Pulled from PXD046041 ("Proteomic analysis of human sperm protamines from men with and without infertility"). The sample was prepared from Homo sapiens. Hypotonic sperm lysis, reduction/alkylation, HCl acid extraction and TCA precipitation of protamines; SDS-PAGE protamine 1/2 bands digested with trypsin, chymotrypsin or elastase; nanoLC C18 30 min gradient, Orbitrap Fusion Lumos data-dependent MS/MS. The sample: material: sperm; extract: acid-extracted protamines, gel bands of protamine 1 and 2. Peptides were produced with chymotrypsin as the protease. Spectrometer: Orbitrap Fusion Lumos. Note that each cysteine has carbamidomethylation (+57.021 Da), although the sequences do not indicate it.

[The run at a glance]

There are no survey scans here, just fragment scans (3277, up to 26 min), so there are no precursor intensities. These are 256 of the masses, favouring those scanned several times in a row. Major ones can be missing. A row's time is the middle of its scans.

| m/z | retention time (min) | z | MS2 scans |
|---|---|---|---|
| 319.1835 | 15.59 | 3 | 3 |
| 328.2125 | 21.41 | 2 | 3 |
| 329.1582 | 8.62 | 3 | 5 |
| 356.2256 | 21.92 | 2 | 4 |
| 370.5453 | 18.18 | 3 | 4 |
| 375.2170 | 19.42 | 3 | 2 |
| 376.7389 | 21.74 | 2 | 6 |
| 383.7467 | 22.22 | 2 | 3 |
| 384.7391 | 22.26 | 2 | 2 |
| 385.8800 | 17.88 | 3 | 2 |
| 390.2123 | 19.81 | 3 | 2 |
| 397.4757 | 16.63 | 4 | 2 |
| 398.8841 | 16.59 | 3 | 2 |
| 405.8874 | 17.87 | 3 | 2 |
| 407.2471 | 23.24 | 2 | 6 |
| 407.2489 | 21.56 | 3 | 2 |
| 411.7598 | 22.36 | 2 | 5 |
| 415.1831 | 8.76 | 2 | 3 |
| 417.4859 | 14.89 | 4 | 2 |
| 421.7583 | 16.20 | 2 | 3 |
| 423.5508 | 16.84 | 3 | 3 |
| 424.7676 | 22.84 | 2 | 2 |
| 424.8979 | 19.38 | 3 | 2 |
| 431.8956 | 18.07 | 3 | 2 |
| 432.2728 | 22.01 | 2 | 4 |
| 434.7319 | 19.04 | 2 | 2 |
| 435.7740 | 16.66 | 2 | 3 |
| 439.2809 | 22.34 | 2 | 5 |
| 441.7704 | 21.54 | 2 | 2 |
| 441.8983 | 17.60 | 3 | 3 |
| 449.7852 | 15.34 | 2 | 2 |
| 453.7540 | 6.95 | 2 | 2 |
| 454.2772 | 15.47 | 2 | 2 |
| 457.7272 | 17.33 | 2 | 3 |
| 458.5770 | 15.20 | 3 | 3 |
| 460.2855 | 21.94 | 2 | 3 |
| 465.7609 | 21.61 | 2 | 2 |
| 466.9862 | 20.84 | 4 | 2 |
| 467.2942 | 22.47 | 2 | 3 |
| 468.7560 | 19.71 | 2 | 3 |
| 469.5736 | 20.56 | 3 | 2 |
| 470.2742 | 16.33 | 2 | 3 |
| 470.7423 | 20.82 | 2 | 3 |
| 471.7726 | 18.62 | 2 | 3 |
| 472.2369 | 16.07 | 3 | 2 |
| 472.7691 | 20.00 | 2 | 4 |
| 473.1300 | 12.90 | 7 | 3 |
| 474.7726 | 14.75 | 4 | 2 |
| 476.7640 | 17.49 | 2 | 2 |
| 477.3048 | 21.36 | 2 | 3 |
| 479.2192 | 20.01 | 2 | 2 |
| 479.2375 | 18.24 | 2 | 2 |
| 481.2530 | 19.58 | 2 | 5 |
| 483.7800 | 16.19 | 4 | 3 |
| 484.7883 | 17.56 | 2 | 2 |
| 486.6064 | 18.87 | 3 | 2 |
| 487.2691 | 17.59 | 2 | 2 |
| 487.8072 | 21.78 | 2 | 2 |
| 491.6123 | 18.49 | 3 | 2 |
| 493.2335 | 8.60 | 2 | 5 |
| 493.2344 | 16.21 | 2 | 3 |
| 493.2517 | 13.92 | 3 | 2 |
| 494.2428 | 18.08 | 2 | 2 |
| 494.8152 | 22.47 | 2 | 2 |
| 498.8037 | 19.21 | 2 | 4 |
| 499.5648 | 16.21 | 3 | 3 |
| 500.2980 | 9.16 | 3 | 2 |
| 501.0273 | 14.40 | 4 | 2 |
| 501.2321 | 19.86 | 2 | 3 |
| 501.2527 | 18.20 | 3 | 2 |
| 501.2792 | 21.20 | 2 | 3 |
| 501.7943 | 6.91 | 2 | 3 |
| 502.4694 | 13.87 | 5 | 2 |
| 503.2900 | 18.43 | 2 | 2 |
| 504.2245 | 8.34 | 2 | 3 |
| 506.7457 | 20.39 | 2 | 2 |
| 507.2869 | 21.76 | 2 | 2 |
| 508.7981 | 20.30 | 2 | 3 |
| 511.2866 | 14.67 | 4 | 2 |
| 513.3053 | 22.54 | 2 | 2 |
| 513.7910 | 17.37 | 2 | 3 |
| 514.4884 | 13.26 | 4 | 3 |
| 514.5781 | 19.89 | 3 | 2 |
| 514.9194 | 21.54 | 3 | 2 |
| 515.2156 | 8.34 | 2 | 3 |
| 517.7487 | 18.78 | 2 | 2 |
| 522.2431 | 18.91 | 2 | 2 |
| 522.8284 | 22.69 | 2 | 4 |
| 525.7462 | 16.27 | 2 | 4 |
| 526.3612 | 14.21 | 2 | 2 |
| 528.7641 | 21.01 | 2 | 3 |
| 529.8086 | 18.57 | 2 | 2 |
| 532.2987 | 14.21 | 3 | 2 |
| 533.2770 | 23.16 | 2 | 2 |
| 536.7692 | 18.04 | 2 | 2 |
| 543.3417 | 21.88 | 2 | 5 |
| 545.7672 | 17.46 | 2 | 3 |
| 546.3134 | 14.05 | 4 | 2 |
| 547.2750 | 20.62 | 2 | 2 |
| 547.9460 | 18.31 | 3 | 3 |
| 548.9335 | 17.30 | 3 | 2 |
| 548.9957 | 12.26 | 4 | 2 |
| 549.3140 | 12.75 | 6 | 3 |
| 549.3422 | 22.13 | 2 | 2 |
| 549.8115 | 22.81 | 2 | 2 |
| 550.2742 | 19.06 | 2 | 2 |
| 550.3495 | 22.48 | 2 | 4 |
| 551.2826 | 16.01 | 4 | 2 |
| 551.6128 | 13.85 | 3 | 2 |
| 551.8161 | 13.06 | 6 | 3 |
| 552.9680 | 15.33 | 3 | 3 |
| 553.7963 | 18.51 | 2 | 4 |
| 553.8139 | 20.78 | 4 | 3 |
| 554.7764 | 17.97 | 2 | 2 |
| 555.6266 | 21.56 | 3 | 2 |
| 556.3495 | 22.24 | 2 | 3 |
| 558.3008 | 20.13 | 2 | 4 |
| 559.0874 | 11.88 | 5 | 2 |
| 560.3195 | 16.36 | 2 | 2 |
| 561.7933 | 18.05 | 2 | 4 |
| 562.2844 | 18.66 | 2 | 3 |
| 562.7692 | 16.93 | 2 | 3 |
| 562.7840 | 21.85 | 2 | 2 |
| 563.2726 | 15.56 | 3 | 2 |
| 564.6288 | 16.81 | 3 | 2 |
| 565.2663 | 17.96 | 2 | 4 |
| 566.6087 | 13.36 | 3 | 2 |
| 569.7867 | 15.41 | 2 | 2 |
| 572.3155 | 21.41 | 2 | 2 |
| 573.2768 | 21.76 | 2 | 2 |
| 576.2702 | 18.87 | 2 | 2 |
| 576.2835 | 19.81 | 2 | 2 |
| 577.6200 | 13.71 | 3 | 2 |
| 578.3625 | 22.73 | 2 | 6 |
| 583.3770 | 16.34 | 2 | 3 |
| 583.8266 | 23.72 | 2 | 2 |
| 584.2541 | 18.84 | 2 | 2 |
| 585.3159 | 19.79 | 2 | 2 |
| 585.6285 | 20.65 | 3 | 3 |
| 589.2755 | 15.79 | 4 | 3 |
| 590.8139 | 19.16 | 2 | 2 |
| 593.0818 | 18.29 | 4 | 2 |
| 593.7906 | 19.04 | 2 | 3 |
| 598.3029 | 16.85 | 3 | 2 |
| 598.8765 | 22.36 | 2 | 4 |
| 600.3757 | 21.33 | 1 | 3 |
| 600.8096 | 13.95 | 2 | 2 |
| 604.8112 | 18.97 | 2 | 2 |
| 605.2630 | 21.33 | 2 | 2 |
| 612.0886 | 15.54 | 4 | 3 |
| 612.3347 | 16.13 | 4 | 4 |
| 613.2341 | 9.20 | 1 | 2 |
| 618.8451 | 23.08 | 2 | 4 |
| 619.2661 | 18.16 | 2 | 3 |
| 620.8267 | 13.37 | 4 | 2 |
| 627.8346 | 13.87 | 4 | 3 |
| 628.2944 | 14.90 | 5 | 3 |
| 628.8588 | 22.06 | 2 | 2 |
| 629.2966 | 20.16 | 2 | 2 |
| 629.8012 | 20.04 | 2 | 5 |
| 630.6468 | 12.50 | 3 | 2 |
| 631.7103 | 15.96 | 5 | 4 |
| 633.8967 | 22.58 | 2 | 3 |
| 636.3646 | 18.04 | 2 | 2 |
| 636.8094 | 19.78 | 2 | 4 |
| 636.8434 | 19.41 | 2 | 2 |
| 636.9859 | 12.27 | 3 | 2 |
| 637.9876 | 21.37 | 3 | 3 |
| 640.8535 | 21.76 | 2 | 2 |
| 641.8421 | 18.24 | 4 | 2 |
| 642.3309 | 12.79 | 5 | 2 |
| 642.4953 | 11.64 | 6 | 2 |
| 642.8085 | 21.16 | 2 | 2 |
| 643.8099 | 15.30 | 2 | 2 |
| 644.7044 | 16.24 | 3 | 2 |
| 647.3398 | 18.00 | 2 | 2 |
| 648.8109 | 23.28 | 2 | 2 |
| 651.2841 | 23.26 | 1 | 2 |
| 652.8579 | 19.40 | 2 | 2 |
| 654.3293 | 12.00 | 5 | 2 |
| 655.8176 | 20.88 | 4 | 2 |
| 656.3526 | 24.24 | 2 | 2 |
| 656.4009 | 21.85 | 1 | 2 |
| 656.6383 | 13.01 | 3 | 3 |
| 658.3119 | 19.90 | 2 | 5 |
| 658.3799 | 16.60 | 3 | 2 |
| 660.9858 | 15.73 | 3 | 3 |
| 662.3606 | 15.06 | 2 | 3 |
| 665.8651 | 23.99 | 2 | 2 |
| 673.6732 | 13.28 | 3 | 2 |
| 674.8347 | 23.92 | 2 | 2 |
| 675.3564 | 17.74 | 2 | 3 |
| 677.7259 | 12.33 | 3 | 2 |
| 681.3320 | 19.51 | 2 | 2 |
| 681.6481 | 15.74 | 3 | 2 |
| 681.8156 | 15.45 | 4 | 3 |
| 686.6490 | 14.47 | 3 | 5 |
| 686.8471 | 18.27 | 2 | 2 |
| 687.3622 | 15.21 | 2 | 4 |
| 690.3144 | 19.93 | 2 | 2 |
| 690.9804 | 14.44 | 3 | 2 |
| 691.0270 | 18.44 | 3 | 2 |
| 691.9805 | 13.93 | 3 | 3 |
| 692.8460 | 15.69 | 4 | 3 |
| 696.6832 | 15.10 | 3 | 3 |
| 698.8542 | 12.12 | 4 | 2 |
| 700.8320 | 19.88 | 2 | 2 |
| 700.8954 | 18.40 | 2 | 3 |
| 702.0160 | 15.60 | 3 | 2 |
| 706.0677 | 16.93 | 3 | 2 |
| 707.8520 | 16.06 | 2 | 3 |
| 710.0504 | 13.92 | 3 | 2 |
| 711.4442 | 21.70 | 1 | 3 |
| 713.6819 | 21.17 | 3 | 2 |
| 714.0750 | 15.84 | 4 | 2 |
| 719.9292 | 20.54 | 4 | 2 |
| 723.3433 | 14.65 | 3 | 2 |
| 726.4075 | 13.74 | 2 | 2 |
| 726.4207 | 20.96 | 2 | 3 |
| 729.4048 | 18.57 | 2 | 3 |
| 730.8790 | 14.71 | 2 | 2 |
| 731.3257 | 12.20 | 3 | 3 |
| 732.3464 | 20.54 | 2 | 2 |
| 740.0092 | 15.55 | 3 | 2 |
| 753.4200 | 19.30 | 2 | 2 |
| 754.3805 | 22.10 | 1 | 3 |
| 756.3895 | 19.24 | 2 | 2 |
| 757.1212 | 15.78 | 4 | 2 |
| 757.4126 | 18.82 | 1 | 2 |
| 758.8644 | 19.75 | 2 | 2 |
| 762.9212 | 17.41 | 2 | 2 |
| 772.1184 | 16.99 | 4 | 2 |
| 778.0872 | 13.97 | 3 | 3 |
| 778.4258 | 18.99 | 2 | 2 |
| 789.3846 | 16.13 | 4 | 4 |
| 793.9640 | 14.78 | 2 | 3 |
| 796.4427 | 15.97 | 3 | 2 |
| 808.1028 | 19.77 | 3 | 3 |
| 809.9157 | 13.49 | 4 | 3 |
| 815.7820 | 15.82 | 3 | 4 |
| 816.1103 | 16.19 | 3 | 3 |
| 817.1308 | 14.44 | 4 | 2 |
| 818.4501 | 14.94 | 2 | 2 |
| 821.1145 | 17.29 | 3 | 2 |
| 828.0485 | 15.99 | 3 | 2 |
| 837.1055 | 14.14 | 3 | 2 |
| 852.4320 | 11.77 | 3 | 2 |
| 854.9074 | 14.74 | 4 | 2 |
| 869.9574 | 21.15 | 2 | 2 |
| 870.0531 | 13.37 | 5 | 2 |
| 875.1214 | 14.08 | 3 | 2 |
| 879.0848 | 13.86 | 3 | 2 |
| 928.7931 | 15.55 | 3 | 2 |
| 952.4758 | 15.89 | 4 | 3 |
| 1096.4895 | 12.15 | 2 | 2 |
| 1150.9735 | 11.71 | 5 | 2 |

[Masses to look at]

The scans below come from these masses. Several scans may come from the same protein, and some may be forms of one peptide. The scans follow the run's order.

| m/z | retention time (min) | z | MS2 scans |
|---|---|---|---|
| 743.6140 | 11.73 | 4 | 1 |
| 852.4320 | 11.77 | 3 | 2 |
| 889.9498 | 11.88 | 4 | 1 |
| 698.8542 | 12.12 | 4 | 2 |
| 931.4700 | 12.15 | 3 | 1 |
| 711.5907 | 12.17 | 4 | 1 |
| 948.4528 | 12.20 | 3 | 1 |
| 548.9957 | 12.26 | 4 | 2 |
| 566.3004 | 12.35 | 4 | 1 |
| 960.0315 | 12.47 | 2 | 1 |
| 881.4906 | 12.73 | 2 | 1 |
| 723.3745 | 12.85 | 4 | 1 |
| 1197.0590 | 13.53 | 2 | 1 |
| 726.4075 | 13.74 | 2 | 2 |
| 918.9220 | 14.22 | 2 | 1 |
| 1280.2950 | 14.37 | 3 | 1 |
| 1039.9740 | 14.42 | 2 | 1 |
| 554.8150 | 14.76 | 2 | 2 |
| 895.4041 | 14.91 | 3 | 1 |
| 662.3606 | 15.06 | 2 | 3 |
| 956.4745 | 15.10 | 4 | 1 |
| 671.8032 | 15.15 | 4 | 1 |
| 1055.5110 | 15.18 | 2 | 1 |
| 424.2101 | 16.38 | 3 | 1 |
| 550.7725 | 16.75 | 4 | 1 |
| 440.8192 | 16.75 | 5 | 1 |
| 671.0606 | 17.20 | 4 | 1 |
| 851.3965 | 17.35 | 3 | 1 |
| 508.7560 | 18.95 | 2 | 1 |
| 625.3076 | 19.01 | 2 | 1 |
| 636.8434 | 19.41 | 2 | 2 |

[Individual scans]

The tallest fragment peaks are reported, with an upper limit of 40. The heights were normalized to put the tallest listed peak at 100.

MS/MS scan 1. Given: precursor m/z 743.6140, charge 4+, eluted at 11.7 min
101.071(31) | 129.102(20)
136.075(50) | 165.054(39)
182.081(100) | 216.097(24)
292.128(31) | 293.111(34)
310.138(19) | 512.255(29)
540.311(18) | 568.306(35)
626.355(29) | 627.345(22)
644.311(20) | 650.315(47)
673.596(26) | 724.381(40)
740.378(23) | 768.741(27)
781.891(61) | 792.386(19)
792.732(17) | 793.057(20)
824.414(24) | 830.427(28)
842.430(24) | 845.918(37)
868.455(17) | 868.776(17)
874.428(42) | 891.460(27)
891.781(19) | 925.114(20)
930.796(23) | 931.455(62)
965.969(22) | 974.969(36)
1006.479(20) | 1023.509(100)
Peak assignments:
182.08  y1 +Y
310.14  y2 +Q
1023.51  y10
512.26  y10^2
568.31  b11^2
724.38  b14^2 +PSQ
781.89  b15^2 +D
845.92  b16^2 +Q
874.43  b17^2 +G
931.46  b18^2 +N
974.97  b19^2 +S
650.32  b19^3
792.39  b24^3
930.80  b28^3
292.13  y2-18
293.11  y2-17
1006.48  y10-17
965.97  b19-18^2
216.10  int(SQ)
540.31  int(PSGKGI)
101.07  imm Q
136.08  imm Y
Proposed sequence: KGGKAHRGTQNPSQDQGNSPSGKGISSQY
Confidence: strong

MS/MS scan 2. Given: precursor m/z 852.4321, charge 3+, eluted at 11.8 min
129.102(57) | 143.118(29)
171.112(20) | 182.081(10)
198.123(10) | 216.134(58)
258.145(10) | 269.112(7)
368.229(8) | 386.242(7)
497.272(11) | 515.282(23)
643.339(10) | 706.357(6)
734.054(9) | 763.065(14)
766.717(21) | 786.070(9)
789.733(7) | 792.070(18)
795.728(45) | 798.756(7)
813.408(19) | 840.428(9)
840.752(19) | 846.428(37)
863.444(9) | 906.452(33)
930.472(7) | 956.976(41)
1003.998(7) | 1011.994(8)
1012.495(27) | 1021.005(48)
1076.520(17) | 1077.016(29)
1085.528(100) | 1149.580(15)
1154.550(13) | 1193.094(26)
Peak assignments:
182.08  y1 +Y
269.11  y2 +S
1154.55  y11
813.41  y16^2
906.45  y18^2 +SV
956.98  y19^2 +T
1021.01  y20^2 +Q
1085.53  y21^2 +E
1149.58  y22^2 +K
766.72  y22^3
1193.09  y23^2 +S
795.73  y23^3
171.11  b2 +GL
258.15  b3 +S
386.24  b4 +K
515.28  b5 +E
643.34  b6 +Q
1011.99  y20-18^2
1012.50  y20-17^2
1076.52  y21-18^2
1077.02  y21-17^2
368.23  b4-18
497.27  b5-18
143.12  a2
846.43  p-18^3
198.12  int(SK-18)
216.13  int(SK)
Proposed sequence: GLSKEQTSVSGAQKGRKQGGSQSSY
Confidence: strong

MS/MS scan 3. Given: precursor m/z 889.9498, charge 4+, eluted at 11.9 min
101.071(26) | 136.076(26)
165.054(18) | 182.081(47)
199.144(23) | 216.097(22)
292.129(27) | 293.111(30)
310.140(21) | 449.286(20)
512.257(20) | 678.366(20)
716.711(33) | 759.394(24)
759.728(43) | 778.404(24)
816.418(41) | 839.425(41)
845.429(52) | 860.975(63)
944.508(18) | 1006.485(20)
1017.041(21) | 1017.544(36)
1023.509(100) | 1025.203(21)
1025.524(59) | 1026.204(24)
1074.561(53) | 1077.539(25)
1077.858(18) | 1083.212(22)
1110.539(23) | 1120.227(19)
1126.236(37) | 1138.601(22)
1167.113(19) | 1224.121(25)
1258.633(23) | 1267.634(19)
Relative to scan 1, this peptide measures about 585.34 Da heavier. The peaks in common include that scan's y1, y2, y10 and y10^2. Moved by the same mass, divided by the ion's charge: scan 1's b11^2 to 860.98 (b16^2 here), b14^2 to 1017.04 (b19^2 here), b15^2 to 1074.56 (b20^2 here), b16^2 to 1138.60 (b21^2 here), b18^2 to 1224.12 (b23^2 here).
Peak assignments:
182.08  y1 +Y
310.14  y2 +Q
839.43  y8
1023.51  y10 +PS
512.26  y10^2
1110.54  y11 +S
1120.23  y32^3
199.14  b2 +VV
449.29  b4 +IH
860.98  b16^2
1017.04  b19^2 +PSQ
678.37  b19^3
1074.56  b20^2 +D
716.71  b20^3
1138.60  b21^2 +Q
759.39  b21^3
778.40  b22^3 +G
1224.12  b23^2 +N
816.42  b23^3
1267.63  b24^2 +S
845.43  b24^3
1025.20  b30^3
1083.21  b32^3 +SS
292.13  y2-18
293.11  y2-17
1006.49  y10-17
944.51  b18-17^2
1258.63  b24-18^2
216.10  int(SQ)
101.07  imm Q
136.08  imm Y
759.73  b21^3 isotope
1017.54  b19^2 isotope
Proposed sequence: VVIHHKGGKAHRGTQNPSQDQGNSPSGKGISSQY
Confidence: strong

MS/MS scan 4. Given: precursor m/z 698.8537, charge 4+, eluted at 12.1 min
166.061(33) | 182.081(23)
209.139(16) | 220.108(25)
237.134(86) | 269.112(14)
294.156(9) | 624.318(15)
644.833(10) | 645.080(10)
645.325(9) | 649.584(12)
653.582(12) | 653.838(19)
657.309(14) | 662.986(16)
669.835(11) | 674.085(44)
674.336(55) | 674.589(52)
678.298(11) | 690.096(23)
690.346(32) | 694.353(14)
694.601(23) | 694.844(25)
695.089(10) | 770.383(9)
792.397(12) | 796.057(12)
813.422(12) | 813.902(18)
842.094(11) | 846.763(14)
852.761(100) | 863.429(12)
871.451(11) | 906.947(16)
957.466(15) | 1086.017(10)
Peak assignments:
182.08  y1 +Y
269.11  y2 +S
770.38  y15^2
813.90  y16^2 +S
863.43  y17^2 +V
906.95  y18^2 +S
957.47  y19^2 +T
1086.02  y21^2 +EQ
796.06  y23^3 +SK
852.76  y25^3 +GL
674.09  y26^4 +H
237.13  b2 +VH
294.16  b3 +G
842.09  b25^3
209.14  a2
694.35  p-18^4
694.60  p-17^4
674.34  y26^4 isotope
674.59  y26^4 2nd isotope
Proposed sequence: VHGLSKEQTSVSGAQ(+0.98)KGRKQGGSQSSY
Confidence: very weak
Competing matches: VHGLSKEQTSVSGAQKGRKQ(+0.98)GGSQSSY, very weak; VHGLSKEQTSVSGAQKGRKQGGSQ(+0.98)SSY, very weak
Positional isomers that this scan does not fully resolve.

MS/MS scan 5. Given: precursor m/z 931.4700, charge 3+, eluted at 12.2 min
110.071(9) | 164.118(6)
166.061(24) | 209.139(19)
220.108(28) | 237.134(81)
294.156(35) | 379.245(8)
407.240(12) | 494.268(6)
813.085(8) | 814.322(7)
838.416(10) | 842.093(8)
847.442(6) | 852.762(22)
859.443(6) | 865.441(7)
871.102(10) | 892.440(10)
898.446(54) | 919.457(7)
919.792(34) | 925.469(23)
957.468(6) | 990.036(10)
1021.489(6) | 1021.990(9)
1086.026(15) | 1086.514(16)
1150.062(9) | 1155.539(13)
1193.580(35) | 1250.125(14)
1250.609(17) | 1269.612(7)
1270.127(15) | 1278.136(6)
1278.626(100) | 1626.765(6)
Peak assignments:
814.32  y8
1155.54  y11 +GRK
1626.77  y16
957.47  y19^2 +TSV
1021.49  y20^2 +Q
1086.03  y21^2 +E
1150.06  y22^2 +K
1193.58  y23^2 +S
1250.13  y24^2 +L
1278.63  y25^2 +G
852.76  y25^3
898.45  y26^3 +H
237.13  b2 +VH
294.16  b3 +G
407.24  b4 +L
494.27  b5 +S
990.04  b19^2
1269.61  y25-18^2
1270.13  y25-17^2
209.14  a2
379.25  a4
925.47  p-18^3
110.07  imm H
1021.99  y20^2 isotope
Proposed sequence: VHGLSKEQTSVSGAQKGRKQGGSQ(+0.98)SSY
Confidence: weak
Competing matches: VHGLSKEQTSVSGAQKGRKQ(+0.98)GGSQSSY, weak
Positional isomers that this scan does not fully resolve.

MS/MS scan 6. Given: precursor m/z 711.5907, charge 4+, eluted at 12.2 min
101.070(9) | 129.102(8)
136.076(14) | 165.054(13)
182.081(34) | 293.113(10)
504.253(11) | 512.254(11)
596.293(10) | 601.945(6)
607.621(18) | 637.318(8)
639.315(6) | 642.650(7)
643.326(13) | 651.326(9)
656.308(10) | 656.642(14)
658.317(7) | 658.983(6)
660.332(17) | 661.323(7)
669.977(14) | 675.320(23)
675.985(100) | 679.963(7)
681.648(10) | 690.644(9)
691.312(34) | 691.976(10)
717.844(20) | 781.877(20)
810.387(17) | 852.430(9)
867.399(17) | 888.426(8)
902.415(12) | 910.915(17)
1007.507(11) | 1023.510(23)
Relative to scan 1, the neutral mass is about 128.09 Da lighter. Recurring here: that scan's y1, y10 and y10^2. Moved by the same mass, divided by the ion's charge: scan 1's b11^2 to 504.25 (b10^2 here), b14^2 to 660.33 (b13^2 here), b15^2 to 717.84 (b14^2 here), b16^2 to 781.88 (b15^2 here), b17^2 to 810.39 (b16^2 here).
Peak assignments:
182.08  y1 +Y
1023.51  y10
512.25  y10^2
1007.51  b10
504.25  b10^2
596.29  b12^2 +PS
660.33  b13^2 +Q
717.84  b14^2 +D
781.88  b15^2 +Q
810.39  b16^2 +G
867.40  b17^2 +N
910.92  b18^2 +S
607.62  b18^3
293.11  y2-17
651.33  b13-18^2
902.42  b18-17^2
101.07  imm Q
136.08  imm Y
Proposed sequence: GGKAHRGTQNPSQDQGNSPSGKGISSQY
Confidence: strong

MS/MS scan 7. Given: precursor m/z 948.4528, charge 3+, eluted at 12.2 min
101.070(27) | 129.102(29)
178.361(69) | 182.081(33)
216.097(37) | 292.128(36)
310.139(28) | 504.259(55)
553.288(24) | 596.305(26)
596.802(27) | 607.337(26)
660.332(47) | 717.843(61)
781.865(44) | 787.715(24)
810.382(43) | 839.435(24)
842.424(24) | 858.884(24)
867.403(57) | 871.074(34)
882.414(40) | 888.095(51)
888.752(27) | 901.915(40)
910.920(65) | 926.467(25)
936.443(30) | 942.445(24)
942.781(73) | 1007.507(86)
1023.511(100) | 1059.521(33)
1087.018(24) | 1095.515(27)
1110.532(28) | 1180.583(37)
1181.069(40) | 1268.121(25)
Same neutral mass as scan 6, in a different charge state and at about the same time. The peaks in common include that scan's b13^2, b14^2, b15^2, b16^2, b17^2, b18^2, y1 and y10.
Peak assignments:
182.08  y1 +Y
310.14  y2 +Q
839.44  y8
926.47  y9 +S
1023.51  y10 +P
1110.53  y11 +S
607.34  b6
1007.51  b10
504.26  b10^2
596.31  b12^2 +PS
660.33  b13^2 +Q
717.84  b14^2 +D
781.87  b15^2 +Q
810.38  b16^2 +G
867.40  b17^2 +N
910.92  b18^2 +S
1095.52  b22^2
1180.58  b24^2 +GI
292.13  y2-18
858.88  b17-17^2
901.92  b18-18^2
1087.02  b22-17^2
942.45  p-18^3
942.78  p-17^3
216.10  int(SQ)
101.07  imm Q
596.80  b12^2 isotope
Proposed sequence: GGKAHRGTQNPSQDQGNSPSGKGISSQY
Confidence: very strong

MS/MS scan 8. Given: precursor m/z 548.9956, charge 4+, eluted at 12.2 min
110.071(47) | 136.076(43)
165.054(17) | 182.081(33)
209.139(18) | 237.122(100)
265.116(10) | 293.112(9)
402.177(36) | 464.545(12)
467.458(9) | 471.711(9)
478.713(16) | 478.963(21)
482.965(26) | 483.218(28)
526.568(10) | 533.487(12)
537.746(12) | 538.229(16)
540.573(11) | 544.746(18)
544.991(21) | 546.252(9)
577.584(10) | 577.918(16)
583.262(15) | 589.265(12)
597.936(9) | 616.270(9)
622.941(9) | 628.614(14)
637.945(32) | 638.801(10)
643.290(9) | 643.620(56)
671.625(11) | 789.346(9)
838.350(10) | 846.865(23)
Peak assignments:
182.08  y1 +Y
638.80  y10^2
464.55  y11^3 +D
789.35  y13^2 +AN(+0.98)
526.57  y13^3
846.87  y14^2 +D
597.94  y15^3 +V
643.62  y16^3 +H
482.97  y16^4
265.12  b2 +TY
402.18  b3 +H
616.27  b5 +VD
628.61  b16^3
293.11  y2-17
838.35  y14-17^2
237.12  a2
544.75  p-17^4
110.07  imm H
136.08  imm Y
483.22  y16^4 isotope
Proposed sequence: TYHVDAN(+0.98)DHDQSRKSQQY
Confidence: moderate
Competing matches: TYHVDANDHDQSRKSQQ(+0.98)Y, very weak; TYHVDANDHDQSRKSQ(+0.98)QY, very weak
Positional isomers that this scan does not fully resolve.

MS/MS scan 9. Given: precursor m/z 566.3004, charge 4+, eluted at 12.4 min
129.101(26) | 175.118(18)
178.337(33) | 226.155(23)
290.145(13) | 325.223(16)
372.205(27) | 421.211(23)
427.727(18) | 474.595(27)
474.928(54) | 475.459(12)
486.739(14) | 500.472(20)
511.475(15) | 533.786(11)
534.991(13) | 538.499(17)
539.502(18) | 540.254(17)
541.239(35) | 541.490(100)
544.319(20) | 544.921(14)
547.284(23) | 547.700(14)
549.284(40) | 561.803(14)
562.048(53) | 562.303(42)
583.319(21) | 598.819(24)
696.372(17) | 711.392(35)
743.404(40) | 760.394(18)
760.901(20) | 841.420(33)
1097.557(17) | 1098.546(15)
Peak assignments:
175.12  y1 +R
290.15  y2 +D
547.28  y4 +KE
743.40  y6 +PV
372.21  y6^2
1097.56  y9 +PEQ
549.28  y9^2
598.82  y10^2 +V
711.39  y12^2 +PK
474.60  y12^3
841.42  b7
421.21  b7^2
533.79  b9^2 +PK
583.32  b10^2 +V
696.37  b12^2 +PE
760.39  b13^2 +Q
427.73  y7-17^2
561.80  p-18^4
562.05  p-17^4
226.16  int(PK)
325.22  int(PKV)
562.30  p-17^4 isotope
760.90  b13^2 isotope
Proposed sequence: KRDQSPEPKVPEQPVKEDR
Confidence: strong

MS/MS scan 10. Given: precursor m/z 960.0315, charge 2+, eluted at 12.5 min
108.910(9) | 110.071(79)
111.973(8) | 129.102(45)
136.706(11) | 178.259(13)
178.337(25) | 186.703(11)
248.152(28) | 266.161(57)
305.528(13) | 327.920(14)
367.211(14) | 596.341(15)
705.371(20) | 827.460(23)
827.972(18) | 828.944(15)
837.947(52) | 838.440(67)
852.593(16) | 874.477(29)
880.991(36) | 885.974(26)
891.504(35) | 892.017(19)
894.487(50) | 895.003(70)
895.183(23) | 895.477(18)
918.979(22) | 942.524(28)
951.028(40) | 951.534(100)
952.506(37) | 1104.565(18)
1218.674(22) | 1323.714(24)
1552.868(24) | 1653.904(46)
Peak assignments:
952.51  y9
1323.71  y12 +SQR
1552.87  y14 +TK
1653.90  y15 +T
827.46  y15^2
891.50  y16^2 +K
266.16  b2 +HK
367.21  b3 +T
596.34  b5 +TK
837.95  b15^2
894.49  b16^2 +L
1218.67  y11-18
248.15  b2-18
828.94  b15-18^2
885.97  b16-17^2
951.03  p-18^2
951.53  p-17^2
110.07  imm H
Proposed sequence: HKTTKSQRHLGGSQQLL
Confidence: strong

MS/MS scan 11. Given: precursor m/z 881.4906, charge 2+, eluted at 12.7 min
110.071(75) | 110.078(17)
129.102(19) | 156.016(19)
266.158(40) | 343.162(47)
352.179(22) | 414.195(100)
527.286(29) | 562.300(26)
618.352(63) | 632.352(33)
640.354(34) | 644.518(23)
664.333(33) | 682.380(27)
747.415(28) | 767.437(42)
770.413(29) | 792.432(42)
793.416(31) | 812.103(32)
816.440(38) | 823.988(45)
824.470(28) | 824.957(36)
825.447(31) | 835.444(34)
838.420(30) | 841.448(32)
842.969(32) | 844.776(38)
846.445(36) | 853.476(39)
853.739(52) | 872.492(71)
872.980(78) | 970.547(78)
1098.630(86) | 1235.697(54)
Peak assignments:
640.35  y5
970.55  y8 +TTK
1098.63  y9 +K
1235.70  y10 +H
618.35  y10^2
767.44  y13^2 +NAL
823.99  y14^2 +L
343.16  b3 +DLN
414.20  b4 +A
527.29  b5 +L
664.33  b6 +H
792.43  b7 +K
747.42  b13^2
872.49  p-18^2
872.98  p-17^2
110.07  imm H
Proposed sequence: DLNALHKTTKSQRHL
Confidence: very strong

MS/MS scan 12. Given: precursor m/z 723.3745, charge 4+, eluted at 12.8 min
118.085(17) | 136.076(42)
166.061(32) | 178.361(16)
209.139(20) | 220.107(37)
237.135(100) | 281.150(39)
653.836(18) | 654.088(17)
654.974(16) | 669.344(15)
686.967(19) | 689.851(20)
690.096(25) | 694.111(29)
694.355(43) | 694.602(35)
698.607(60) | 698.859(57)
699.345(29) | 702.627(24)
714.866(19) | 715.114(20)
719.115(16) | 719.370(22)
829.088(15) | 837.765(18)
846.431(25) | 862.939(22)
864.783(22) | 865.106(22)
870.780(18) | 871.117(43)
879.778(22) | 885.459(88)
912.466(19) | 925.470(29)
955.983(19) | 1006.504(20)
Peak assignments:
118.09  y1 +V
281.15  y2 +Y
862.94  y17^2
912.47  y18^2 +V
955.98  y19^2 +S
1006.50  y20^2 +T
885.46  y26^3
698.61  y27^4 +H
237.14  b2 +VH
870.78  b26^3
209.14  a2
719.12  p-17^4
136.08  imm Y
698.86  y27^4 isotope
719.37  p-17^4 isotope
871.12  b26^3 isotope
Proposed sequence: VHGLSKEQTSVSGAQKGRKQGGSQSSYV
Confidence: strong

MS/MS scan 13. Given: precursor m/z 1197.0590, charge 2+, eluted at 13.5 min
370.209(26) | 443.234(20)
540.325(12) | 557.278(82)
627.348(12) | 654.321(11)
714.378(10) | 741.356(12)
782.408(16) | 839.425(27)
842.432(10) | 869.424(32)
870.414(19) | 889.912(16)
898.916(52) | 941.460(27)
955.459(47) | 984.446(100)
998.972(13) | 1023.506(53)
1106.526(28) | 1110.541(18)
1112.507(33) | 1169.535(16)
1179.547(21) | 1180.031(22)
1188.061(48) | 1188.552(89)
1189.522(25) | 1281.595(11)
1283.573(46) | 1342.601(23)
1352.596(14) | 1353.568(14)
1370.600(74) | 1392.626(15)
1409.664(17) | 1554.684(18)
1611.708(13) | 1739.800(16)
Relative to scan 7, this peptide measures about 450.23 Da lighter. Recurring here: that scan's y8, y10 and y11. Shifted by that mass, divided by the ion's charge: scan 7's b10 to 557.28 (b5 here), b22^2 to 870.41 (b17^2 here), b24^2 to 955.46 (b19^2 here).
Peak assignments:
782.41  y7
839.43  y8 +G
1023.51  y10 +PS
1110.54  y11 +S
1281.60  y13 +GN
1409.66  y14 +Q
443.23  b4
557.28  b5 +N
741.36  b7 +PS
869.42  b8 +Q
984.45  b9 +D
1112.51  b10 +Q
1169.54  b11 +G
1283.57  b12 +N
1370.60  b13 +S
1554.68  b15 +PS
1611.71  b16 +G
1739.80  b17 +K
870.41  b17^2
898.92  b18^2 +G
955.46  b19^2 +I
998.97  b20^2 +S
1106.53  b22^2 +SQ
1392.63  y14-17
1352.60  b13-18
1353.57  b13-17
889.91  b18-18^2
1342.60  a13
1188.06  p-18^2
1188.55  p-17^2
370.21  int(PSGK)
Proposed sequence: RGTQNPSQDQGNSPSGKGISSQY
Confidence: very strong

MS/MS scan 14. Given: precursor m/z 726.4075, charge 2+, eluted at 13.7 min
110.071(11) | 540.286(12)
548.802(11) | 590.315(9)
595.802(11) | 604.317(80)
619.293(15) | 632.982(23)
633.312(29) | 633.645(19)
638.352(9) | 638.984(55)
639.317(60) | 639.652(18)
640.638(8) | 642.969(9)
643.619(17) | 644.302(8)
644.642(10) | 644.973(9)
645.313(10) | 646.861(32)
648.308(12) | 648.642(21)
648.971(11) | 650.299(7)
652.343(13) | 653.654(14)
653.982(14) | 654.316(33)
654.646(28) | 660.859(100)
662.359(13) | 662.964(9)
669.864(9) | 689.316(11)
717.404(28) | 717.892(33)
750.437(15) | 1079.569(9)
Peak assignments:
662.36  y12^2
750.44  b6
1079.57  b10
540.29  b10^2
604.32  b11^2 +Q
660.86  b12^2 +L
595.80  b11-17^2
652.34  b12-17^2
717.40  p-18^2
717.89  p-17^2
110.07  imm H
Proposed sequence: KSQRHLGGSQQLL
Confidence: strong

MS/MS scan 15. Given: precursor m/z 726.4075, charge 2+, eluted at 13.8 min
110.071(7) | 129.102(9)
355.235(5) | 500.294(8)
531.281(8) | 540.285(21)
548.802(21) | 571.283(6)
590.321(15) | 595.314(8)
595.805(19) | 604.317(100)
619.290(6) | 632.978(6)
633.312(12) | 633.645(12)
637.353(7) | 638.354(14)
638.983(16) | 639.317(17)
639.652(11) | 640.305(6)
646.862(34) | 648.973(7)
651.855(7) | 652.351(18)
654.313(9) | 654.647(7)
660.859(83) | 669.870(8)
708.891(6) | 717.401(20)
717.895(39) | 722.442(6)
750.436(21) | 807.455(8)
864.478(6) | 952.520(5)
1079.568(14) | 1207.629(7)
Same precursor as scan 14 and at about the same time. Shared peaks include that scan's b6, b10, b10^2, b11^2 and b12^2.
Peak assignments:
952.52  y9
500.29  b4
637.35  b5 +H
750.44  b6 +L
807.46  b7 +G
864.48  b8 +G
1079.57  b10 +SQ
540.29  b10^2
1207.63  b11 +Q
604.32  b11^2
660.86  b12^2 +L
355.24  y3-18
531.28  b10-18^2
595.31  b11-18^2
595.81  b11-17^2
651.86  b12-18^2
652.35  b12-17^2
722.44  a6
717.40  p-18^2
717.90  p-17^2
110.07  imm H
Proposed sequence: KSQRHLGGSQQLL
Confidence: very strong

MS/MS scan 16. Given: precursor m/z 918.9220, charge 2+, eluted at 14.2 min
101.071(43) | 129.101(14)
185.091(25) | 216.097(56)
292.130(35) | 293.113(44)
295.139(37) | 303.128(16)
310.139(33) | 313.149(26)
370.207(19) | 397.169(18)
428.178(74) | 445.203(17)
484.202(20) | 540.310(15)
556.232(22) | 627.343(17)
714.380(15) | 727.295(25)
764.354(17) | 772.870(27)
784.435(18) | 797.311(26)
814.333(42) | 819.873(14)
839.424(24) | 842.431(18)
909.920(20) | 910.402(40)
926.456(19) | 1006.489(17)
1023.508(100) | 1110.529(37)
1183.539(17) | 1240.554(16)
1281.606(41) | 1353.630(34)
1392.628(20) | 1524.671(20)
Compared with scan 13, this peptide measures about 556.27 Da lighter. Shared peaks include that scan's y8, y10, y11 and y13. Moved by the same mass: that scan's b8 to 313.15 (b3 here), b9 to 428.18 (b4 here), b10 to 556.23 (b5 here), b12 to 727.30 (b7 here), b13 to 814.33 (b8 here).
Peak assignments:
310.14  y2 +QY
397.17  y3 +S
484.20  y4 +S
839.42  y8
926.46  y9 +S
1023.51  y10 +P
1110.53  y11 +S
1281.61  y13 +GN
1524.67  y15 +DQ
185.09  b2 +PS
313.15  b3 +Q
428.18  b4 +D
556.23  b5 +Q
727.30  b7 +GN
814.33  b8 +S
1183.54  b12
1240.55  b13 +G
1353.63  b14 +I
764.35  b16^2 +SS
292.13  y2-18
293.11  y2-17
1006.49  y10-17
1392.63  y14-17
295.14  b3-18
797.31  b8-17
819.87  b17-17^2
909.92  p-18^2
910.40  p-17^2
216.10  int(SQ)
303.13  int(SSQ)
370.21  int(PSGK)
540.31  int(PSGKGI)
101.07  imm Q
Proposed sequence: PSQDQGNSPSGKGISSQY
Confidence: very strong

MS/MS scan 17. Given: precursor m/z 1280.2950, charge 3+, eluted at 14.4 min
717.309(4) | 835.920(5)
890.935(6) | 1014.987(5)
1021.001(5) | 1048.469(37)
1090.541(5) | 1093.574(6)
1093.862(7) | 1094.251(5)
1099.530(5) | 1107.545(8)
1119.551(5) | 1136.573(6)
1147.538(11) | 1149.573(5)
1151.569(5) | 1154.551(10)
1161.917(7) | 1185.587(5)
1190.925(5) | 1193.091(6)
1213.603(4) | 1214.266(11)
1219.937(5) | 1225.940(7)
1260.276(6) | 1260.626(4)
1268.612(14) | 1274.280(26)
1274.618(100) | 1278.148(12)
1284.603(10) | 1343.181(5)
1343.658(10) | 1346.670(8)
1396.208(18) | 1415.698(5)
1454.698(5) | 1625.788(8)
Peak assignments:
1154.55  y11
1625.79  y16
1021.00  y20^2
1149.57  y22^2 +KE
1193.09  y23^2 +S
1278.15  y25^2 +GL
1346.67  y26^2 +H
1396.21  y27^2 +V
717.31  b6
1048.47  b8 +LW(+31.99)
1147.54  b9 +V
1284.60  b10 +H
1454.70  b12 +GL
1107.55  b19^2
1343.18  b24^2
890.94  b15-18^2
1274.28  p-18^3
1274.62  p-17^3
Proposed sequence: SNTEERLW(+31.99)VHGLSKEQTSVSGAQKGRKQGGSQSSY
Confidence: very weak

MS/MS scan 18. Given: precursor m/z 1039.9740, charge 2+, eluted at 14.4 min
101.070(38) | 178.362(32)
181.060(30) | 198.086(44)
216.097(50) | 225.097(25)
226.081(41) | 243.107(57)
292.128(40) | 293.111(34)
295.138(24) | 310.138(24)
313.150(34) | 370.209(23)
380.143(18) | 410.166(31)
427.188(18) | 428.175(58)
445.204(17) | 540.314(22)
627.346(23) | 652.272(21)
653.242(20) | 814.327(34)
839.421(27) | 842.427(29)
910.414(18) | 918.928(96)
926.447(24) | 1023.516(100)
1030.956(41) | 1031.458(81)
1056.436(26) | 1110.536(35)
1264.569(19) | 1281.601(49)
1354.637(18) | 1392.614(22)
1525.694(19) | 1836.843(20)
Relative to scan 16, the neutral mass is about 242.10 Da heavier. Shared peaks include scan 16's y2, y8, y9, y10, y11 and y13. Shifted by that mass: scan 16's b2 to 427.19 (b4 here), b8 to 1056.44 (b10 here).
Peak assignments:
310.14  y2 +QY
839.42  y8
926.45  y9 +S
1023.52  y10 +P
1110.54  y11 +S
1281.60  y13 +GN
1836.84  y18
918.93  y18^2
243.11  b2 +QN
427.19  b4 +PS
1056.44  b10
292.13  y2-18
293.11  y2-17
380.14  y3-17
1264.57  y13-17
1392.61  y14-17
910.41  y18-17^2
225.10  b2-18
226.08  b2-17
410.17  b4-17
652.27  b6-18
653.24  b6-17
101.07  a1
1030.96  p-18^2
1031.46  p-17^2
198.09  int(SQ-18)
216.10  int(SQ)
295.14  int(PSQ-18)
313.15  int(PSQ)
370.21  int(PSGK)
428.18  int(PSQD)
540.31  int(PSGKGI)
Proposed sequence: QNPSQDQGNSPSGKGISSQY
Confidence: strong

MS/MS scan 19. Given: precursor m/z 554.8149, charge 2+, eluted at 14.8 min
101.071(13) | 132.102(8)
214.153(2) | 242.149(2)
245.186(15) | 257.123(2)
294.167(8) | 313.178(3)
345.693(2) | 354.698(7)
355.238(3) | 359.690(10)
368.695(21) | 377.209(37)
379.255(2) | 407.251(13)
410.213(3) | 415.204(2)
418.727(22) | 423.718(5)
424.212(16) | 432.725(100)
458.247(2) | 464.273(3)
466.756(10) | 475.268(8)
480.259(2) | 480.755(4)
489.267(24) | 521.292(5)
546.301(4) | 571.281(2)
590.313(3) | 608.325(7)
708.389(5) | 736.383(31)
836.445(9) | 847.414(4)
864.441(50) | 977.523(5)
Against scan 14, this peptide measures about 343.19 Da lighter. Shifted by that mass, divided by the ion's charge: scan 14's b6 to 407.25 (b3 here), b10 to 736.38 (b7 here), b10^2 to 368.70 (b7^2 here), b11^2 to 432.73 (b8^2 here), b12^2 to 489.27 (b9^2 here).
Peak assignments:
132.10  y1 +L
245.19  y2 +L
294.17  b2 +RH
407.25  b3 +L
464.27  b4 +G
521.29  b5 +G
608.33  b6 +S
736.38  b7 +Q
368.70  b7^2
864.44  b8 +Q
432.73  b8^2
977.52  b9 +L
489.27  b9^2
590.31  b6-18
359.69  b7-18^2
847.41  b8-17
423.72  b8-18^2
424.21  b8-17^2
480.26  b9-18^2
480.76  b9-17^2
379.26  a3
708.39  a7
836.45  a8
546.30  p-17^2
214.15  int(QL-28)
242.15  int(QL)
257.12  int(QQ)
101.07  imm Q
Proposed sequence: RHLGGSQQLL
Confidence: very strong

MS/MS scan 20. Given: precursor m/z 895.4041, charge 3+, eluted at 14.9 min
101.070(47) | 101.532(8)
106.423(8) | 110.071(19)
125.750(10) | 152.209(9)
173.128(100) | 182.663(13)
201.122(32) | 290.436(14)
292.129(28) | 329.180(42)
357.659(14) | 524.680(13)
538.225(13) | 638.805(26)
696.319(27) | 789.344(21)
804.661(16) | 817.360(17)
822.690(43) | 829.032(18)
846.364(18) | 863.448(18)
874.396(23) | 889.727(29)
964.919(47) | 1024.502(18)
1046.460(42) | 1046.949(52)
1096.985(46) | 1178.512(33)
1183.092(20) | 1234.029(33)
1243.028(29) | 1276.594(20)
Peak assignments:
1024.50  y8
1276.59  y10 +HD
638.81  y10^2
696.32  y11^2 +D
789.34  y13^2 +AN(+0.98)
964.92  y16^2 +HVD
1046.46  y17^2 +Y
1096.99  y18^2 +T
1178.51  y19^2 +Y
201.12  b2 +SI
329.18  b3 +Q
292.13  y2-18
1234.03  y20-17^2
173.13  a2
889.73  p-17^3
101.07  imm Q
110.07  imm H
Proposed sequence: SIQYTYHVDAN(+0.98)DHDQSRKSQQY
Confidence: strong

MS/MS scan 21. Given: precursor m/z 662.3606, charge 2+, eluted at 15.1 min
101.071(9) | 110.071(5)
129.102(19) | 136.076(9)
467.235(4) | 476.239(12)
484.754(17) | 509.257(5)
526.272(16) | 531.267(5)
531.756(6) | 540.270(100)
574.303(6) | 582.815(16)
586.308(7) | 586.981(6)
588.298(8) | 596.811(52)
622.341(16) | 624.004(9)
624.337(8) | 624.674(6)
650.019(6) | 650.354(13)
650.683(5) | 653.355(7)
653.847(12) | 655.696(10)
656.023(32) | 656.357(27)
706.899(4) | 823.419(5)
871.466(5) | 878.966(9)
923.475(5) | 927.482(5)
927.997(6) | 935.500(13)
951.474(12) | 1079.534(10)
Compared with scan 14, this peptide measures about 128.09 Da lighter. Moved by the same mass, divided by the ion's charge: that scan's b6 to 622.34 (b5 here), b10 to 951.47 (b9 here), b10^2 to 476.24 (b9^2 here), b11^2 to 540.27 (b10^2 here), b12^2 to 596.81 (b11^2 here).
Peak assignments:
509.26  b4
622.34  b5 +L
823.42  b8 +GGS
951.47  b9 +Q
476.24  b9^2
1079.53  b10 +Q
540.27  b10^2
596.81  b11^2 +L
935.50  y9-17
467.24  b9-18^2
531.27  b10-18^2
531.76  b10-17^2
588.30  b11-17^2
923.48  a9
653.36  p-18^2
653.85  p-17^2
101.07  imm Q
110.07  imm H
Proposed sequence: SQRHLGGSQQLL
Confidence: very strong

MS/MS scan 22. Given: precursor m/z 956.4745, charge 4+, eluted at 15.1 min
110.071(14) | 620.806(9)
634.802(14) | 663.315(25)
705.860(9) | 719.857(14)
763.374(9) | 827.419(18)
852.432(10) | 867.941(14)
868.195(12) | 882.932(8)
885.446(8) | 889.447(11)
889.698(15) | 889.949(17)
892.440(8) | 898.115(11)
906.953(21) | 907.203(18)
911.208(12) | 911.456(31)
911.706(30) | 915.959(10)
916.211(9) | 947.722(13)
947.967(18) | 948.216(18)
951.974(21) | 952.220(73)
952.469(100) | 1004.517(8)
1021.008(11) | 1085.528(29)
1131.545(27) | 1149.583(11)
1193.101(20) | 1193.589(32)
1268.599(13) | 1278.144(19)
Peak assignments:
705.86  y13^2
1021.01  y20^2
1085.53  y21^2 +E
1149.58  y22^2 +K
1193.10  y23^2 +S
1278.14  y25^2 +GL
852.43  y25^3
898.12  y26^3 +H
1131.55  b9
1268.60  b10 +H
634.80  b10^2
663.32  b11^2 +G
719.86  b12^2 +L
763.37  b13^2 +S
827.42  b14^2 +K
947.97  y19-18^2
882.93  b15-18^2
951.97  p-18^4
952.22  p-17^4
110.07  imm H
952.47  p-17^4 isotope
Proposed sequence: SNTEERLW(+15.99)VHGLSKEQTSVSGAQKGRKQGGSQSSY
Confidence: very weak

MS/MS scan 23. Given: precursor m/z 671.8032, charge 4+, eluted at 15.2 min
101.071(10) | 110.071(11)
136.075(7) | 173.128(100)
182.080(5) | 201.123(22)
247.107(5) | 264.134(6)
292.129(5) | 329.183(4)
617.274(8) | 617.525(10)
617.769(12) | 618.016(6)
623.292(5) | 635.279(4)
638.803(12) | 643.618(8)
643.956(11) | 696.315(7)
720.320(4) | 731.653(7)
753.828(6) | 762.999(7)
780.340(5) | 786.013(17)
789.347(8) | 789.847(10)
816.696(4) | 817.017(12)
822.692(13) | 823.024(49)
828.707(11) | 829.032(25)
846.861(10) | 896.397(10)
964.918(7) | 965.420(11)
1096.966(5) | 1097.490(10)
Same neutral mass as scan 20, at another charge and at about the same time. The peaks in common include that scan's b2, b3, y10^2, y11^2, y13^2, y16^2 and y18^2.
Peak assignments:
182.08  y1 +Y
638.80  y10^2
696.32  y11^2 +D
753.83  y12^2 +N(+0.98)
789.35  y13^2 +A
846.86  y14^2 +D
896.40  y15^2 +V
964.92  y16^2 +H
643.62  y16^3
1096.97  y18^2 +TY
731.65  y18^3
786.01  y19^3 +Y
828.71  y20^3 +Q
201.12  b2 +SI
329.18  b3 +Q
292.13  y2-18
780.34  y13-18^2
173.13  a2
101.07  imm Q
110.07  imm H
136.08  imm Y
643.96  y16^3 isotope
789.85  y13^2 isotope
965.42  y16^2 isotope
Proposed sequence: SIQYTYHVDAN(+0.98)DHDQSRKSQQY
Confidence: very strong

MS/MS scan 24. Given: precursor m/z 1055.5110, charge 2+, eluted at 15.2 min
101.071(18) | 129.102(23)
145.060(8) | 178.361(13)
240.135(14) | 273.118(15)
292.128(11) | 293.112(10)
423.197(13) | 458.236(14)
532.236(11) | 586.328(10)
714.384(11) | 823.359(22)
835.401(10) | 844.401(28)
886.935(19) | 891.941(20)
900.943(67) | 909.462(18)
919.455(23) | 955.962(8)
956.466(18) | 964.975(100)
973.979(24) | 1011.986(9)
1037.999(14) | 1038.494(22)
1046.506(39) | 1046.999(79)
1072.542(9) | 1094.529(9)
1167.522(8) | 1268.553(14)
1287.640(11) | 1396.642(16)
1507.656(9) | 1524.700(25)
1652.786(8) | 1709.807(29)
Peak assignments: none
Proposed sequence: unknown

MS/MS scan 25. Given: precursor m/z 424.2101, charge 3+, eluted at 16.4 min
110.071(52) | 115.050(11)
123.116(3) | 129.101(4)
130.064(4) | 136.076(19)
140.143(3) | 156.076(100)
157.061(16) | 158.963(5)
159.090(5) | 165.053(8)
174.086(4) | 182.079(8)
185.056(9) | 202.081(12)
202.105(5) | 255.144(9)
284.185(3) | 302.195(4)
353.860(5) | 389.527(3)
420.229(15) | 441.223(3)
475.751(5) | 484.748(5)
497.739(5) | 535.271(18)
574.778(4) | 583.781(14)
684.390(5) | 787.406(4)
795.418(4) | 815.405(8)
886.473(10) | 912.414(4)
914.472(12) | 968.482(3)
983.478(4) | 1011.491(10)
Peak assignments:
156.08  y1 +H
255.14  y2 +V
441.22  y3 +W
420.23  y6^2 +ERL
968.48  y7 +E
484.75  y7^2
535.27  y8^2 +T
202.08  b2 +SN
583.78  y9-17^2
185.06  b2-17
174.09  a2
110.07  imm H
159.09  imm W
Proposed sequence: SNTEERLWVH
Confidence: very strong

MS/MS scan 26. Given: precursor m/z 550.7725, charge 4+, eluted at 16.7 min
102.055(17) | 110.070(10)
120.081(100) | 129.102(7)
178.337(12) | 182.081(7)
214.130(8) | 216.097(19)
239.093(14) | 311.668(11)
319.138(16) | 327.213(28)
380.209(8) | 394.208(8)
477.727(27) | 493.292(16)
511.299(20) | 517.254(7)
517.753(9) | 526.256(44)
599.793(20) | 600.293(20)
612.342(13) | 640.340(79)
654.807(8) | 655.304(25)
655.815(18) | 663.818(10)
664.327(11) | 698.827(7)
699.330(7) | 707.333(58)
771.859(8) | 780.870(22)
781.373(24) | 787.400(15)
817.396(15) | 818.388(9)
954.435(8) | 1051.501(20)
Peak assignments:
182.08  y1 +Y
319.14  y2 +H
817.40  y7
477.73  y8^2 +H
1051.50  y9 +P
526.26  y9^2
599.79  y10^2 +F
663.82  y11^2 +Q
707.33  y12^2 +S
780.87  y13^2 +F
214.13  b2 +GR
327.21  b3 +L
511.30  b5 +PS
640.34  b6 +E
787.40  b7 +F
394.21  b7^2
517.75  y9-17^2
655.30  y11-17^2
698.83  y12-17^2
771.86  y13-18^2
493.29  b5-18
311.67  b6-18^2
612.34  a6
216.10  int(SQ)
102.06  imm E
110.07  imm H
120.08  imm F
600.29  y10^2 isotope
699.33  y12-17^2 isotope
781.37  y13^2 isotope
Proposed sequence: GRLPSEFSQFPHGQKGQHY
Confidence: very strong

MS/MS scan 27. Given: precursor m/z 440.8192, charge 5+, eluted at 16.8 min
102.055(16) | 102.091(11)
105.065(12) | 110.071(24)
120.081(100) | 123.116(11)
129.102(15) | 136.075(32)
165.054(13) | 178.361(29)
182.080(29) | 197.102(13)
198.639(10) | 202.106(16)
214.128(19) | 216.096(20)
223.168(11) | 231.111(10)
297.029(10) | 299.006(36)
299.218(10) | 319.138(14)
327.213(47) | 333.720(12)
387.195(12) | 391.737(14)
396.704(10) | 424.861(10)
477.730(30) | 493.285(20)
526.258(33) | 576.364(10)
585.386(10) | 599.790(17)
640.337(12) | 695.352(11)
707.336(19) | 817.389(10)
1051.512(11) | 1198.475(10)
Same neutral mass as scan 26, in a different charge state and at about the same time. The peaks in common include scan 26's y1, y2, y7, y8^2, y9, y9^2, y10^2 and y12^2.
Peak assignments:
182.08  y1 +Y
319.14  y2 +H
817.39  y7
477.73  y8^2 +H
1051.51  y9 +P
526.26  y9^2
599.79  y10^2 +F
707.34  y12^2 +SQ
214.13  b2 +GR
327.21  b3 +L
640.34  b6 +PSE
197.10  b2-17
493.29  b5-18
299.22  a3
216.10  int(SQ)
102.06  imm E
110.07  imm H
120.08  imm F
136.08  imm Y
Proposed sequence: GRLPSEFSQFPHGQKGQHY
Confidence: very strong

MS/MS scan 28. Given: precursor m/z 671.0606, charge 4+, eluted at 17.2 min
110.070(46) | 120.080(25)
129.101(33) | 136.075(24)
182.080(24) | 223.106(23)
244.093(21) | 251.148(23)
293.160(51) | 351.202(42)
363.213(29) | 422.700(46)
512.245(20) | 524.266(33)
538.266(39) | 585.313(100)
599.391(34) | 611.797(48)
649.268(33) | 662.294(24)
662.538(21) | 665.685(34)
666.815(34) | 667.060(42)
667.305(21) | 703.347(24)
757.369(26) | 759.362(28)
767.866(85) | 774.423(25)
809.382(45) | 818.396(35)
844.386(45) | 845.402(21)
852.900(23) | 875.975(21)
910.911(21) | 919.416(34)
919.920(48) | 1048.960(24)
Peak assignments:
223.11  y2 +GF
351.20  y3 +K
585.31  y5 +PH
293.16  y5^2
757.37  y7 +GD
844.39  y8 +S
422.70  y8^2
244.09  b2 +QD
774.42  b6
703.35  b13^2
767.87  b14^2 +E
512.25  b14^3
818.40  b15^2 +T
919.42  b17^2 +SN(+0.98)
1048.96  b20^2 +SGD
759.36  b14-17^2
809.38  b15-18^2
852.90  b16-18^2
910.91  b17-17^2
363.21  int(PHK)
110.07  imm H
120.08  imm F
919.92  b17^2 isotope
Proposed sequence: QDVRFKPGESFGGETSN(+0.98)SGDPHKGF
Confidence: strong

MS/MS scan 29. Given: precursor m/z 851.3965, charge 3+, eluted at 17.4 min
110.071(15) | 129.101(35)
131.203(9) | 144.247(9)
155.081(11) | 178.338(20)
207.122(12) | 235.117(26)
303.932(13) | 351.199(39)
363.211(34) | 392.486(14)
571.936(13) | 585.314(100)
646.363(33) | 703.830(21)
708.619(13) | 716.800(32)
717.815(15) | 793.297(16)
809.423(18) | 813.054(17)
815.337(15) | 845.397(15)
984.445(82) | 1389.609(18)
Relative to scan 28, this peptide measures about 129.05 Da lighter. Recurring here: scan 28's y3 and y5. Shifted by that mass, divided by the ion's charge: that scan's b20^2 to 984.45 (b19^2 here).
Peak assignments:
351.20  y3 +KGF
585.31  y5 +PH
1389.61  y14
813.05  y23^3
646.36  b5
703.83  b13^2
984.45  b19^2
363.21  b6-18^2
845.40  p-18^3
155.08  int(PG)
207.12  int(PH-28)
235.12  int(PH)
110.07  imm H
Proposed sequence: DVRFKPGESFGGETSNSGDPHKGF
Confidence: weak

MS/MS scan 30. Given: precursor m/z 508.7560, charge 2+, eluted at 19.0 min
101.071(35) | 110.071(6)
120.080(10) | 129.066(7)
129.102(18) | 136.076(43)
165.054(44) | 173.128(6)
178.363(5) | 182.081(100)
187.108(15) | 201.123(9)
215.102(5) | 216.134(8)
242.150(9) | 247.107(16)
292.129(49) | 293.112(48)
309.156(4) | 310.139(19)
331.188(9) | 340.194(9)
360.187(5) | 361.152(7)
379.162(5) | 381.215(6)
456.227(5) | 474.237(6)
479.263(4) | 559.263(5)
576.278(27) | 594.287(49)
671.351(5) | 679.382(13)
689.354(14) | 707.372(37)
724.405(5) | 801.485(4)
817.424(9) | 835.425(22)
Peak assignments:
182.08  y1 +Y
310.14  y2 +Q
216.13  b2 +SK
360.19  b4 +GS
594.29  b6 +FS
707.37  b7 +I
835.43  b8 +Q
292.13  y2-18
293.11  y2-17
576.28  b6-18
689.35  b7-18
817.42  b8-18
173.13  int(SI-28)
201.12  int(SI)
242.15  int(IQ)
379.16  int(GSFS)
101.07  imm Q
120.08  imm F
136.08  imm Y
Proposed sequence: SKGSFSIQY
Confidence: very strong

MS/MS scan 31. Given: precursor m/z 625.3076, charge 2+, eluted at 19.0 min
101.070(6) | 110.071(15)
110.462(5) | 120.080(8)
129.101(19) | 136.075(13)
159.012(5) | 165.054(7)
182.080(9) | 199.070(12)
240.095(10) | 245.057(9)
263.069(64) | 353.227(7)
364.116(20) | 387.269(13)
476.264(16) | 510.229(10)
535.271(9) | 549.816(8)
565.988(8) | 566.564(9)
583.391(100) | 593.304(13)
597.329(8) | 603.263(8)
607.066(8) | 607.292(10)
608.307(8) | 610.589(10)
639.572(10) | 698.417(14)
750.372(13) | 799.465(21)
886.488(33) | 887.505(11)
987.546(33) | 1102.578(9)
Peak assignments:
387.27  y3 +RVL
583.39  y5 +PV
698.42  y6 +D
799.47  y7 +T
886.49  y8 +S
987.55  y9 +T
1102.58  y10 +D
263.07  b2 +M(+15.99)D
364.12  b3 +T
510.23  b9^2
199.07  b2-64
245.06  b2-18
593.30  p-64^2
353.23  int(PVR)
Proposed sequence: M(+15.99)DTSTDPVRVL
Confidence: very strong

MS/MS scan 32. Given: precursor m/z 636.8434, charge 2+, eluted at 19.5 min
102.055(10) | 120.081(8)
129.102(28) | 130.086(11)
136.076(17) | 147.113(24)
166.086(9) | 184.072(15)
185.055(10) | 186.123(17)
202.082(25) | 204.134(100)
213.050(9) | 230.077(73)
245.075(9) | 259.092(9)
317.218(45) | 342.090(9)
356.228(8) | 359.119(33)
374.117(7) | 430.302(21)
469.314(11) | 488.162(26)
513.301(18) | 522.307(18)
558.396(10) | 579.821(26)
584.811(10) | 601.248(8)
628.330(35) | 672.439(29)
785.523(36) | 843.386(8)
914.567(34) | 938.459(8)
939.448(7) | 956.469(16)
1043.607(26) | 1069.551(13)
Peak assignments: none
Proposed sequence: no confident match

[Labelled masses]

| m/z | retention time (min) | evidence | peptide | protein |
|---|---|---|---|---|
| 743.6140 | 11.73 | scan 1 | KGGKAHRGTQNPSQDQGNSPSGKGISSQY | SEMG1 |
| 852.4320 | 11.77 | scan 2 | GLSKEQTSVSGAQKGRKQGGSQSSY | SEMG1 |
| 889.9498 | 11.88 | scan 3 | VVIHHKGGKAHRGTQNPSQDQGNSPSGKGISSQY | SEMG1 |
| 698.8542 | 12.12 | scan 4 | VHGLSKEQTSVSGAQ(+0.98)KGRKQGGSQSSY (site uncertain) | SEMG1 |
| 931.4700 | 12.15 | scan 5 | VHGLSKEQTSVSGAQKGRKQGGSQ(+0.98)SSY (site uncertain) | SEMG1 |
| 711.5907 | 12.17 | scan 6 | GGKAHRGTQNPSQDQGNSPSGKGISSQY | SEMG1 |
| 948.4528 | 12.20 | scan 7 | GGKAHRGTQNPSQDQGNSPSGKGISSQY | SEMG1 |
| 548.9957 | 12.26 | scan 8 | TYHVDAN(+0.98)DHDQSRKSQQY (uncertain) | SEMG1, if the peptide is right |
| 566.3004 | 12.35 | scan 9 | KRDQSPEPKVPEQPVKEDR | AKAP3 |
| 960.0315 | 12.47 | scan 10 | HKTTKSQRHLGGSQQLL | SEMG1 |
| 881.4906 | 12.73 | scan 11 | DLNALHKTTKSQRHL | SEMG1 |
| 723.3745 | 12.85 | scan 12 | VHGLSKEQTSVSGAQKGRKQGGSQSSYV | SEMG1 |
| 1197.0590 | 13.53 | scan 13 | RGTQNPSQDQGNSPSGKGISSQY | SEMG1 |
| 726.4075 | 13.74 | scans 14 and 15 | KSQRHLGGSQQLL | SEMG1 |
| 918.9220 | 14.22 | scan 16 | PSQDQGNSPSGKGISSQY | SEMG1 |
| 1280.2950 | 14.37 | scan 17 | SNTEERLW(+31.99)VHGLSKEQTSVSGAQKGRKQGGSQSSY (only a guess) | SEMG1, if the peptide is right |
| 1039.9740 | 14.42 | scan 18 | QNPSQDQGNSPSGKGISSQY | SEMG1 |
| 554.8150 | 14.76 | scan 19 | RHLGGSQQLL | SEMG1 |
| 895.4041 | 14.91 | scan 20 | SIQYTYHVDAN(+0.98)DHDQSRKSQQY | SEMG1 |
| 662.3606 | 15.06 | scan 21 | SQRHLGGSQQLL | SEMG1 |
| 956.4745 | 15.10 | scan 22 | SNTEERLW(+15.99)VHGLSKEQTSVSGAQKGRKQGGSQSSY (only a guess) | SEMG1, if the peptide is right |
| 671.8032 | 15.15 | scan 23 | SIQYTYHVDAN(+0.98)DHDQSRKSQQY | SEMG1 |
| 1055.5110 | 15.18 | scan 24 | unknown | - |
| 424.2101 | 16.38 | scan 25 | SNTEERLWVH | SEMG1 |
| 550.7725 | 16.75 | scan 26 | GRLPSEFSQFPHGQKGQHY | SEMG1 |
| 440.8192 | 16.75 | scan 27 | GRLPSEFSQFPHGQKGQHY | SEMG1 |
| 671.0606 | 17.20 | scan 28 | QDVRFKPGESFGGETSN(+0.98)SGDPHKGF | AKAP3 |
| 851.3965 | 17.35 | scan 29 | DVRFKPGESFGGETSNSGDPHKGF (uncertain) | AKAP3, if the peptide is right |
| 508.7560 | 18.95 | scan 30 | SKGSFSIQY | SEMG1 |
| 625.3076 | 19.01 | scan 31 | M(+15.99)DTSTDPVRVL | AKAP3 |
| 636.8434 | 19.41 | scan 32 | unknown | - |

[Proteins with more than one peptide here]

- Scans 1, 2, 3, 4, 5, 6, 7, 10, 11, 12, 13, 14, 15, 16, 18, 19, 20, 21, 23, 25, 26, 27 and 30: 18 peptides of Semenogelin-1 (SEMG1, P04279). These scans cover residues 30-48, 59-107 and 126-195 of its 462 residues. Scans 8, 17 and 22 may belong here too.
- Scans 9, 28 and 31: 3 peptides of A-kinase anchor protein 3 (AKAP3, O75969). These scans cover residues 32-42, 57-81 and 608-626 of its 853 residues. Scan 29 may belong here too.